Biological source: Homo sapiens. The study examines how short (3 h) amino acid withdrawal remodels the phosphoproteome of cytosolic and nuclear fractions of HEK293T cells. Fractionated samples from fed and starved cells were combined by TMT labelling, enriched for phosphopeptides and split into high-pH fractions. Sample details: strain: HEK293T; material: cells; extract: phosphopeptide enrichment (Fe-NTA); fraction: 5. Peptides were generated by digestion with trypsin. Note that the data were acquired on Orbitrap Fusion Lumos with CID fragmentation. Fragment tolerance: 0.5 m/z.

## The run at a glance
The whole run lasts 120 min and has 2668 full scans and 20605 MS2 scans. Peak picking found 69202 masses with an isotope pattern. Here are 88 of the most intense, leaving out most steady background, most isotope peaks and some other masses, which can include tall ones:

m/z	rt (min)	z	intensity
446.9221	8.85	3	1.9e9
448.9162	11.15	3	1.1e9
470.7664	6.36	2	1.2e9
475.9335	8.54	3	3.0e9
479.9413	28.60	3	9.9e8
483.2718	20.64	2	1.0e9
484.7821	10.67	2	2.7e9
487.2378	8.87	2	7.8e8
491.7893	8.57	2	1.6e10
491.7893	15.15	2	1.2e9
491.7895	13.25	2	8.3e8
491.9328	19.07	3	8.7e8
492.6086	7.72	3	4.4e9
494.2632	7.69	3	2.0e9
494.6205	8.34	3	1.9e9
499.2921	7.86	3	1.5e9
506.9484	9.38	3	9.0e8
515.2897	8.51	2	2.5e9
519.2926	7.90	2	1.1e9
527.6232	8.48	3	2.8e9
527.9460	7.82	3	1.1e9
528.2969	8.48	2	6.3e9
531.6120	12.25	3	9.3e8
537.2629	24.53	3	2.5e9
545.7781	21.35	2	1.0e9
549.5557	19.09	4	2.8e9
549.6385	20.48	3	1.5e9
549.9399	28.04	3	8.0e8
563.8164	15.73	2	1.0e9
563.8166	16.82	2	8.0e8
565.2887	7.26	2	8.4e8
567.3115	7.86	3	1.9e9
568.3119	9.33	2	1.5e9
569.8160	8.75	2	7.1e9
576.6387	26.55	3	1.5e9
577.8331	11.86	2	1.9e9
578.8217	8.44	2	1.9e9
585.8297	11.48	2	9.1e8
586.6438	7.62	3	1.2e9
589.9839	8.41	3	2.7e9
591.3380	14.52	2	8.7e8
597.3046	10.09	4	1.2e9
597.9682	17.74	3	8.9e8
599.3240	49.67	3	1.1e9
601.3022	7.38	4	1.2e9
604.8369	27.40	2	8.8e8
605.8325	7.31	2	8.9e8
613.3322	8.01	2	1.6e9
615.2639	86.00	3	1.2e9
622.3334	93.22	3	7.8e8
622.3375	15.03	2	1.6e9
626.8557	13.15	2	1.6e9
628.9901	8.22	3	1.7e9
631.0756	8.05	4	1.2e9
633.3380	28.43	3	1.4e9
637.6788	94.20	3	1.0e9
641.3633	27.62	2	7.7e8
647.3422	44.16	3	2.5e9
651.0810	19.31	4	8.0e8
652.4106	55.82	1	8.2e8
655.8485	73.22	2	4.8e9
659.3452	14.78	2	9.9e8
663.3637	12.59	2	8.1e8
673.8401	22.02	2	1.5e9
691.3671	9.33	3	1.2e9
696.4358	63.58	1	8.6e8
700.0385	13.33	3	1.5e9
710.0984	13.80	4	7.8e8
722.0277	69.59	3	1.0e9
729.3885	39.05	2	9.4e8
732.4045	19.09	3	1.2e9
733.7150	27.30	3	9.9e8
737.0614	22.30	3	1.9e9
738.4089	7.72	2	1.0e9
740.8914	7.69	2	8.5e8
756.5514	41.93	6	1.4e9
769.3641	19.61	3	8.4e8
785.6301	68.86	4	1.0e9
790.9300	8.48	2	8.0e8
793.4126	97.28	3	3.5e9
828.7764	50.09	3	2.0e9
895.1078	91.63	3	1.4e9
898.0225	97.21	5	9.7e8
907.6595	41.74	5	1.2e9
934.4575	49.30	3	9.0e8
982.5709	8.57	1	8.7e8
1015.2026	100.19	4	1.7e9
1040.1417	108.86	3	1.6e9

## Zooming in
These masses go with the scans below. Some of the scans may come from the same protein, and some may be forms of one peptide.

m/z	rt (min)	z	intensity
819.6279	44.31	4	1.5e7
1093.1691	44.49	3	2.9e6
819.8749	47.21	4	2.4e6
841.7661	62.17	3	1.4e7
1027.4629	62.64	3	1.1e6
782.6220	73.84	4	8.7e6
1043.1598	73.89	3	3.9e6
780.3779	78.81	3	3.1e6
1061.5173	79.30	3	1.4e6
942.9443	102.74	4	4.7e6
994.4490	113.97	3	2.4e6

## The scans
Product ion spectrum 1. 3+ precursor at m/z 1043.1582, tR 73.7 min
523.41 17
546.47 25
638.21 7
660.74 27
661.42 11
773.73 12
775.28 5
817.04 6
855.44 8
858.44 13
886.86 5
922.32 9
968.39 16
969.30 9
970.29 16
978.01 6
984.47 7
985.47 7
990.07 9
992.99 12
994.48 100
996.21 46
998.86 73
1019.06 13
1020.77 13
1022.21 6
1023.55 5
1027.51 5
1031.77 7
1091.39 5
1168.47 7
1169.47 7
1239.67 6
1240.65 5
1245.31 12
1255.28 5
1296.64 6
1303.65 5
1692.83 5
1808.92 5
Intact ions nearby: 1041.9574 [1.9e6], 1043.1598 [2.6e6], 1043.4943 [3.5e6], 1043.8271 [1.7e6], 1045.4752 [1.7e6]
Candidates:
1) (+229.16)-NVNANLLAEAGTS(+79.97)QDGGDAGTSHDFK(+229.16)	fair, 75%
2) (+229.16)-NVNANLLAEAGT(+79.97)SQDGGDAGTSHDFK(+229.16)	speculative, 20%
Source protein: Zinc finger and BTB domain-containing protein 10 (ZBTB10, Q96DT7)
Identified fragments for the leading candidate: 523.41 is y2+ | 546.47 is y8++ | 638.21 is y3+ | 660.74 is y11++ | 775.28 is y4+ | 817.04 is y14-H3PO4++ | 855.44 is b6+ | 968.39 is b7+ | 969.30 is b7+ 13C | 970.29 is b18-H3PO4++ | 996.21 is y18-H3PO4++ | 1019.06 is b18++ | 1031.77 is y19-H3PO4++ | 1091.39 is y8+ | 1168.47 is b9+ | 1239.67 is b10+ | 1240.65 is b10+ 13C | 1245.31 is b23++ | 1296.64 is b11+ | 1692.83 is b14+

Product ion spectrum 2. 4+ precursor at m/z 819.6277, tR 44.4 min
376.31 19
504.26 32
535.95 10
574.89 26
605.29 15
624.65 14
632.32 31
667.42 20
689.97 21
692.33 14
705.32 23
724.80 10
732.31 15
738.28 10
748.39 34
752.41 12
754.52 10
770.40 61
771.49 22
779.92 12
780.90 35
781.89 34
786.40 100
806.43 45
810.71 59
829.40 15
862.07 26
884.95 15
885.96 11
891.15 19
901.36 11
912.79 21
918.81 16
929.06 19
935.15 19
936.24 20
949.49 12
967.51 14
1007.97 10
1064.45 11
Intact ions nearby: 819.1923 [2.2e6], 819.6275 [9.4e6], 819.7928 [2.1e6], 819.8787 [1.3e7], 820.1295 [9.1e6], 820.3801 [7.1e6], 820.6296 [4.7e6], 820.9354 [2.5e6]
Candidates:
1) (+229.16)-FDALK(+229.16)DDDS(+79.97)GDHDQNEENSTQK(+229.16)	firm, 98%
Source protein: Eukaryotic translation initiation factor 4E type 2 (EIF4E2, O60573)
Identified fragments: 376.31 is y1+ | 504.26 is y2+ | 574.89 is b6++ | 605.29 is y3+ | 632.32 is b7++ | 689.97 is b8++ | 692.33 is y4+ | 748.39 is y17+++ or b16-H3PO4+++ | 779.92 is y11++ | 780.90 is b16+++ | 806.43 is y5+ | 810.71 is b11-H3PO4++ | 918.81 is b12-H2O++ or b20-H2O+++ | 949.49 is y14++ | 1064.45 is y7+

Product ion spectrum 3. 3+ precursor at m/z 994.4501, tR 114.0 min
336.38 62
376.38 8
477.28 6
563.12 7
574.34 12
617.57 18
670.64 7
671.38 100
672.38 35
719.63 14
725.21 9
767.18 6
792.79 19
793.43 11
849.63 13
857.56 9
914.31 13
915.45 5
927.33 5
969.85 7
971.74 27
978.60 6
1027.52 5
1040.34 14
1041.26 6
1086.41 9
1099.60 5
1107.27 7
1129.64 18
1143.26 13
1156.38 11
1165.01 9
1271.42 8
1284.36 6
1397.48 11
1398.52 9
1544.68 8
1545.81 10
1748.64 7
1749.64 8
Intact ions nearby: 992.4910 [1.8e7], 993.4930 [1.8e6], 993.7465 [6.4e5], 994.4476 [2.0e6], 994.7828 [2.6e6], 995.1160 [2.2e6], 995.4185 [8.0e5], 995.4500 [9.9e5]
Candidates:
1) (+42.01)-ASTGS(+79.97)QASDIDEIFGFFNDGEPPTK(+229.16)	tentative, 40%
2) (+42.01)-AS(+79.97)TGSQASDIDEIFGFFNDGEPPTK(+229.16)	speculative, 35%
3) (+42.01)-AST(+79.97)GSQASDIDEIFGFFNDGEPPTK(+229.16)	speculative, 20%
Source protein: Protein FAM118B (FAM118B, Q9BPY3)
Identified fragments for the leading candidate: 336.38 is y4++ | 376.38 is y1+ | 477.28 is y2+ | 574.34 is y3+ | 617.57 is y9++ | 671.38 is y4+ | 672.38 is y4+ 13C | 719.63 is y11++ | 725.21 is b7+ | 792.79 is y12++ or b15-H2O++ | 849.63 is y13++ | 857.56 is y6+ | 914.31 is y14++ | 927.33 is b9+ | 971.74 is y15++ | 1040.34 is b10+ | 1041.26 is b10+ 13C | 1086.41 is y8+ | 1107.27 is b21-H3PO4++ | 1156.38 is b21++ | 1165.01 is y19++ | 1284.36 is b12+ | 1397.48 is b13+ | 1398.52 is b13+ 13C | 1544.68 is b14+ | 1748.64 is b16+ | 1749.64 is b16+ 13C

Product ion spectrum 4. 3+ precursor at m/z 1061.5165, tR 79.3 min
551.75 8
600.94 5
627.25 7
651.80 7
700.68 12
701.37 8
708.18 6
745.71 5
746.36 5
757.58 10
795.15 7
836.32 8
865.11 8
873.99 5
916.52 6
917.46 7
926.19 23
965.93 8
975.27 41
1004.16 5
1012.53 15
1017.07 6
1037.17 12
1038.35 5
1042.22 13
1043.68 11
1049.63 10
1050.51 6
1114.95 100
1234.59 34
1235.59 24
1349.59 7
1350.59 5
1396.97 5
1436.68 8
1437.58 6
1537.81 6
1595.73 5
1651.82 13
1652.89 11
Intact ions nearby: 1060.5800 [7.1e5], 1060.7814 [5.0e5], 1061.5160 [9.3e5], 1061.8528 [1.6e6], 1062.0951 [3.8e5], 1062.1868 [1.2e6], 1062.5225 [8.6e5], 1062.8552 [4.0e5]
Candidates:
1) (+229.16)-SQS(+79.97)LPHSATVTLGGTSDPSTLSSSALSER	speculative, 25%
2) (+229.16)-S(+79.97)QSLPHSATVTLGGTSDPSTLSSSALSER	speculative, 20%
3) (+229.16)-SQSLPHS(+79.97)ATVTLGGTSDPSTLSSSALSER	speculative, 15%
4) (+229.16)-SQSLPHSAT(+79.97)VTLGGTSDPSTLSSSALSER	speculative, 15%
Source protein: TBC1 domain family member 22A (TBC1D22A, Q8WUA7), if the peptide is right
Identified fragments for the leading candidate: 627.25 is b4-H3PO4+ | 746.36 is b13-H3PO4++ | 757.58 is b12-H2O++ | 795.15 is b13++ | 836.32 is y8+ | 865.11 is b15-H2O++ | 917.46 is b16++ | 926.19 is b17-H3PO4++ | 965.93 is b17-H2O++ | 975.27 is b17++ | 1234.59 is y12+ | 1235.59 is y12+ 13C | 1349.59 is y13+ | 1350.59 is y13+ 13C | 1436.68 is y14+ | 1437.58 is y14+ 13C | 1537.81 is y15+ | 1651.82 is y17+ | 1652.89 is y17+ 13C

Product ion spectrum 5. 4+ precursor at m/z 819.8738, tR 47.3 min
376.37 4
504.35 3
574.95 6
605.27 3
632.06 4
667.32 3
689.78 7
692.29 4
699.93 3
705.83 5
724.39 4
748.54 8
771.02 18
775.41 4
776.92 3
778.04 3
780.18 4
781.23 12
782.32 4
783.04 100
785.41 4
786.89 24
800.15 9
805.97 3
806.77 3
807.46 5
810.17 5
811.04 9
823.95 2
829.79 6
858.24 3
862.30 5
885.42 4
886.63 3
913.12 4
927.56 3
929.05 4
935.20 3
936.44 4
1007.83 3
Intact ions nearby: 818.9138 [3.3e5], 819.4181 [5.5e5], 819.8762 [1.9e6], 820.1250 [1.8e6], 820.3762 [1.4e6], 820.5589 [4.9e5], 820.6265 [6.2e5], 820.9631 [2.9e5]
Relative to scan 2, the neutral mass is about 0.98 Da heavier. The peaks in common include that scan's b16+++, y1+, y2+, y3+ and y4+.
Candidates:
1) (+229.16)-FDALK(+229.16)DDDS(+79.97)GDHDQNEEN(+0.98)STQK(+229.16)	tentative, 55%
2) (+229.16)-FDALK(+229.16)DDDS(+79.97)GDHDQN(+0.98)EENSTQK(+229.16)	speculative, 20%
3) (+229.16)-FDALK(+229.16)DDDS(+79.97)GDHDQ(+0.98)NEENSTQK(+229.16)	speculative, 5%
Source protein: Eukaryotic translation initiation factor 4E type 2 (EIF4E2, O60573)
Identified fragments for the leading candidate: 376.37 is y1+ | 504.35 is y2+ | 605.27 is y3+ | 692.29 is y4+ | 724.39 is b9-H3PO4++ | 781.23 is b16+++ | 807.46 is y5+

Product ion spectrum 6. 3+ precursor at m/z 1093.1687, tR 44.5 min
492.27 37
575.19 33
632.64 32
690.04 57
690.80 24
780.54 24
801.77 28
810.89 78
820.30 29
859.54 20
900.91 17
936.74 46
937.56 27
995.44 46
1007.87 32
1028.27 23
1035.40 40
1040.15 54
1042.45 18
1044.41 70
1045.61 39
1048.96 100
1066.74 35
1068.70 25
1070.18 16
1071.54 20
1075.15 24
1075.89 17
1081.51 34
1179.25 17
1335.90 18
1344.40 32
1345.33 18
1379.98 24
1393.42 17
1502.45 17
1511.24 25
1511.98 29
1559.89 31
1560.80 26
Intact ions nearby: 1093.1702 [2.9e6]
Candidates:
1) (+229.16)-FDALK(+229.16)DDDS(+79.97)GDHDQN(+0.98)EENSTQK(+229.16) selected as M+1	speculative, 15%
2) (+229.16)-FDALK(+229.16)DDDS(+79.97)GDHDQNEEN(+0.98)STQK(+229.16) selected as M+1	speculative, 10%
3) (+229.16)-FDALK(+229.16)DDDS(+79.97)GDHDQNEENSTQK(+229.16) selected as M+2	speculative, 10%
4) (+229.16)-FDALK(+229.16)DDDS(+79.97)GDHDQNEENSTQ(+0.98)K(+229.16) selected as M+1	speculative, 5%
Source protein: Eukaryotic translation initiation factor 4E type 2 (EIF4E2, O60573), if the peptide is right
Identified fragments for the leading candidate: 492.27 is b2+ | 575.19 is b6++ | 632.64 is b7++ | 690.04 is b8++ | 780.54 is y11++ | 801.77 is b10++ | 810.89 is b11-H3PO4++ | 859.54 is b11++ | 900.91 is y14-H3PO4++ | 936.74 is b13-H3PO4++ | 1007.87 is y15++ | 1344.40 is y20-H3PO4++ | 1393.42 is y20++ | 1559.89 is y11+ | 1560.80 is y11+ 13C

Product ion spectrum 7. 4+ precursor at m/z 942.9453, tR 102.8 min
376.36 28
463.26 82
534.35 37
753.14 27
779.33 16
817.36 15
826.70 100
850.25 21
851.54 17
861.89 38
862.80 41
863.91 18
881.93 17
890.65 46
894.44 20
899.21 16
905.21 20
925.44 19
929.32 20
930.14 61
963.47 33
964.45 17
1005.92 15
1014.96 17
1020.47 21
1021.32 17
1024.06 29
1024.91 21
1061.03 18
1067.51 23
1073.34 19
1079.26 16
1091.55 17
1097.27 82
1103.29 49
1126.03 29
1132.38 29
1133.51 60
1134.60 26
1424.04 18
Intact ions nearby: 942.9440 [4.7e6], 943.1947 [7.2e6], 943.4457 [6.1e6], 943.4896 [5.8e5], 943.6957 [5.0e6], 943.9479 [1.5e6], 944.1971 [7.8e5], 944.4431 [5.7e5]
Candidates:
1) (+42.01)-SHVAVENALGLDQQFAGLDLNSS(+79.97)DNQSGGSTASK(+229.16)	speculative, 25%
2) (+42.01)-SHVAVENALGLDQQFAGLDLNS(+79.97)SDNQSGGSTASK(+229.16)	speculative, 20%
3) (+42.01)-SHVAVENALGLDQQFAGLDLNSSDNQSGGS(+79.97)TASK(+229.16)	speculative, 20%
4) (+42.01)-SHVAVENALGLDQQFAGLDLNSSDNQS(+79.97)GGSTASK(+229.16)	speculative, 20%
Source protein: ATP-dependent RNA helicase DDX3X (DDX3X, O00571)
Identified fragments for the leading candidate: 376.36 is y1+ | 463.26 is y2+ | 534.35 is y3+ | 753.14 is b14++ | 779.33 is b7+ or y6+ | 826.70 is b15++ | 850.25 is b8+ | 861.89 is b16++ | 890.65 is b17++ | 963.47 is b9+ | 964.45 is b9+ 13C | 1014.96 is y18-H2O++ | 1020.47 is b10+ | 1024.06 is y18++ | 1061.03 is b20++ | 1133.51 is b11+ or y20++ | 1424.04 is b26++

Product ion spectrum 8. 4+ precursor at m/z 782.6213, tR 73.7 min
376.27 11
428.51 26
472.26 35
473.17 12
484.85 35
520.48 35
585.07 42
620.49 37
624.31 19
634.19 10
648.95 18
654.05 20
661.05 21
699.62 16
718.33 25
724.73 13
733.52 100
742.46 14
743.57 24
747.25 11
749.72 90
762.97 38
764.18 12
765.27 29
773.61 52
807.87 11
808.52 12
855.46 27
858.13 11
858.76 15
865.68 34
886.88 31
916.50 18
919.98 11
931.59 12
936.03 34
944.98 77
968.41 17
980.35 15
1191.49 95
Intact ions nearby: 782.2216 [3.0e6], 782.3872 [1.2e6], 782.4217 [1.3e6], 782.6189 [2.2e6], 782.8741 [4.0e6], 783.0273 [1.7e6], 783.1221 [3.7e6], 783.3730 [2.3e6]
Candidates:
1) (+229.16)-NVNANLLAEAGTS(+79.97)QDGGDAGTSHDFK(+229.16)	tentative, 60%
2) (+229.16)-NVNANLLAEAGT(+79.97)SQDGGDAGTSHDFK(+229.16)	speculative, 10%
3) (+229.16)-NVNANLLAEAGTSQDGGDAGTS(+79.97)HDFK(+229.16)	speculative, 10%
Source protein: Zinc finger and BTB domain-containing protein 10 (ZBTB10, Q96DT7)
Identified fragments for the leading candidate: 376.27 is y1+ | 520.48 is b8++ | 585.07 is b9++ | 654.05 is y17+++ | 661.05 is y11++ | 699.62 is b12++ | 718.33 is y12++ | 742.46 is b5+ | 855.46 is b6+ or b15-H3PO4++ | 865.68 is y14++ | 916.50 is y15++ | 931.59 is y17-H3PO4++ | 944.98 is y16++ | 968.41 is b7+ | 980.35 is y17++

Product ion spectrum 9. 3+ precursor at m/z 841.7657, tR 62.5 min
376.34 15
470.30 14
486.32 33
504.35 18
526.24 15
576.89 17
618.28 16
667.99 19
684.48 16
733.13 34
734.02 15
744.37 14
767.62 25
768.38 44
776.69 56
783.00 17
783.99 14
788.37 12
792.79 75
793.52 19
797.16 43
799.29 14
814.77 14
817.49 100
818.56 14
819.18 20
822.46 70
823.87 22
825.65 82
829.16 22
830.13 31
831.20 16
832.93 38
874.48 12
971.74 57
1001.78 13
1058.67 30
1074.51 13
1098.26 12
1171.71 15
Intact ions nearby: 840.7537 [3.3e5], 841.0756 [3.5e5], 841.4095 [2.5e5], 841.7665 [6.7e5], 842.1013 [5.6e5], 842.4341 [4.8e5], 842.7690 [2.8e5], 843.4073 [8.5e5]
Candidates:
1) (+229.16)-RAS(+79.97)PNSDDTVLSPQELQK(+229.16)	fair, 80%
2) (+229.16)-RASPNS(+79.97)DDTVLSPQELQK(+229.16)	speculative, 15%
Source protein: Armadillo repeat-containing X-linked protein 3 (ARMCX3, Q9UH62)
Identified fragments for the leading candidate: 376.34 is y1+ | 470.30 is b7-H3PO4++ | 486.32 is y2-H2O+ or y6++ | 504.35 is y2+ | 526.24 is b3-H3PO4+ | 576.89 is b8++ | 618.28 is b9-H2O++ | 667.99 is b10-H2O++ | 684.48 is b11-H3PO4++ | 733.13 is b11++ | 744.37 is y11++ | 776.69 is b13-H3PO4++ or b12++ | 817.49 is b5-H2O+ | 818.56 is b5-H2O+ 13C | 825.65 is b13++ | 874.48 is y5+ | 971.74 is y6+ | 1001.78 is b16-H2O++ | 1058.67 is y7+ | 1074.51 is b17++ | 1171.71 is y8+

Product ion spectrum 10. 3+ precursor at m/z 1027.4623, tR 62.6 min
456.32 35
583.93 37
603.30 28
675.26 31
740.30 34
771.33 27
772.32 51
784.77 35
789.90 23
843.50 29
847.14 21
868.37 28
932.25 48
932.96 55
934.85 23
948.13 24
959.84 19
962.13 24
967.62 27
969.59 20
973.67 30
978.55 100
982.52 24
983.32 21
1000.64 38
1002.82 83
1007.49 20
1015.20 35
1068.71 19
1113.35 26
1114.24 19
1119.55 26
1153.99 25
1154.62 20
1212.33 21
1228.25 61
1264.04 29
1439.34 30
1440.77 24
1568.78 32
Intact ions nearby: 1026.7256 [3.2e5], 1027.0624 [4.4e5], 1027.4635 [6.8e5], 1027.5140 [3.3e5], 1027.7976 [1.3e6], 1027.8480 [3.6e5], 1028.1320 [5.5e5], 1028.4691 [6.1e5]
Candidates:
1) (+229.16)-S(+79.97)GGDGGDEVEGSGVGAGEGETVQHFPLAR	good, 85%
Source protein: Zinc finger and BTB domain-containing protein 10 (ZBTB10, Q96DT7)
Identified fragments: 456.32 is y4+ | 603.30 is y5+ | 740.30 is b6+ or y6+ | 772.32 is b16-H3PO4++ | 784.77 is y15++ | 868.37 is y7+ | 934.85 is y19++ | 967.62 is y8+ | 1068.71 is y9+ | 1113.35 is y22++ | 1212.33 is b10+ | 1228.25 is y25++ | 1264.04 is b25-H3PO4++ | 1440.77 is y13+ | 1568.78 is y15+

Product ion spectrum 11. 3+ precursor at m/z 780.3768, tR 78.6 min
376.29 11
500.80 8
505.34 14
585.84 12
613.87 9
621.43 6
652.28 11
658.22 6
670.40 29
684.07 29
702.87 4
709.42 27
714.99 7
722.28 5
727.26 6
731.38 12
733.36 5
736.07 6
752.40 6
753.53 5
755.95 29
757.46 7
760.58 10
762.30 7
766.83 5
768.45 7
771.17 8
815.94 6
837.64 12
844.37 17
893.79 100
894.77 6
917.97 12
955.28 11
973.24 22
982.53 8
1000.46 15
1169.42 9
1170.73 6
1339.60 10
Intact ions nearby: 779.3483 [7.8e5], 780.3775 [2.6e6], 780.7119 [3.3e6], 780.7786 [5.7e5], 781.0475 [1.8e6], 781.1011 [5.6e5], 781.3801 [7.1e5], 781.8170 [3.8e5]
Candidates:
1) (+229.16)-SDSAS(+79.97)SEPVGIYQGFEK(+229.16)	tentative, 45%
2) (+229.16)-SDS(+79.97)ASSEPVGIYQGFEK(+229.16)	speculative, 30%
3) (+229.16)-S(+79.97)DSASSEPVGIYQGFEK(+229.16)	speculative, 10%
4) (+229.16)-SDSASS(+79.97)EPVGIYQGFEK(+229.16)	speculative, 5%
Source protein: Protein kinase C delta type (PRKCD, Q05655)
Identified fragments for the leading candidate: 376.29 is y1+ | 500.80 is y6++ | 505.34 is y2+ | 613.87 is b10++ | 621.43 is b11-H3PO4++ | 652.28 is y3+ | 670.40 is b11++ | 684.07 is y10++ | 702.87 is b12-H3PO4++ | 709.42 is y4+ | 757.46 is b5+ | 766.83 is b13-H3PO4++ | 815.94 is b13++ | 837.64 is y5+ | 844.37 is b6+ or b14++ | 917.97 is b15++ | 955.28 is b7-H2O+ | 973.24 is b7+ | 1000.46 is y6+ | 1169.42 is b9+ | 1170.73 is y8+ | 1339.60 is b11+

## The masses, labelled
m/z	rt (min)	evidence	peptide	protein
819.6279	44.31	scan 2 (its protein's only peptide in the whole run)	(+229.16)-FDALK(+229.16)DDDS(+79.97)GDHDQNEENSTQK(+229.16)	EIF4E2 (rests on one peptide)
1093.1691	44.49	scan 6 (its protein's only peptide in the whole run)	(+229.16)-FDALK(+229.16)DDDS(+79.97)GDHDQN(+0.98)EENSTQK(+229.16) selected as M+1 (only a guess)	EIF4E2, if the peptide is right (rests on one peptide)
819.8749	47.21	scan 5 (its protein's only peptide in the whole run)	(+229.16)-FDALK(+229.16)DDDS(+79.97)GDHDQNEEN(+0.98)STQK(+229.16) (uncertain)	EIF4E2 (rests on one peptide)
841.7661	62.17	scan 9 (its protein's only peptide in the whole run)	(+229.16)-RAS(+79.97)PNSDDTVLSPQELQK(+229.16) (site uncertain)	ARMCX3 (rests on one peptide)
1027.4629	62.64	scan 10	(+229.16)-S(+79.97)GGDGGDEVEGSGVGAGEGETVQHFPLAR	ZBTB10
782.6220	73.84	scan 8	(+229.16)-NVNANLLAEAGTS(+79.97)QDGGDAGTSHDFK(+229.16) (site uncertain)	ZBTB10
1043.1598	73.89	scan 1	(+229.16)-NVNANLLAEAGTS(+79.97)QDGGDAGTSHDFK(+229.16) (site uncertain)	ZBTB10
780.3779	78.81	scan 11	(+229.16)-SDSAS(+79.97)SEPVGIYQGFEK(+229.16) (site uncertain)	PRKCD
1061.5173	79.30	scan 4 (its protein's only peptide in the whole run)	(+229.16)-SQS(+79.97)LPHSATVTLGGTSDPSTLSSSALSER (only a guess)	TBC1D22A, if the peptide is right (rests on one peptide)
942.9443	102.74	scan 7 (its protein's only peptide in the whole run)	(+42.01)-SHVAVENALGLDQQFAGLDLNSS(+79.97)DNQSGGSTASK(+229.16) (site uncertain)	DDX3X (rests on one peptide)
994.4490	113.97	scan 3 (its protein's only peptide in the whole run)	(+42.01)-ASTGS(+79.97)QASDIDEIFGFFNDGEPPTK(+229.16) (site uncertain)	FAM118B (rests on one peptide)

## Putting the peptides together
- Scans 1, 8 and 10: 2 peptides of Zinc finger and BTB domain-containing protein 10 (ZBTB10, Q96DT7). These scans cover residues 210-238 and 635-660 of its 871 residues.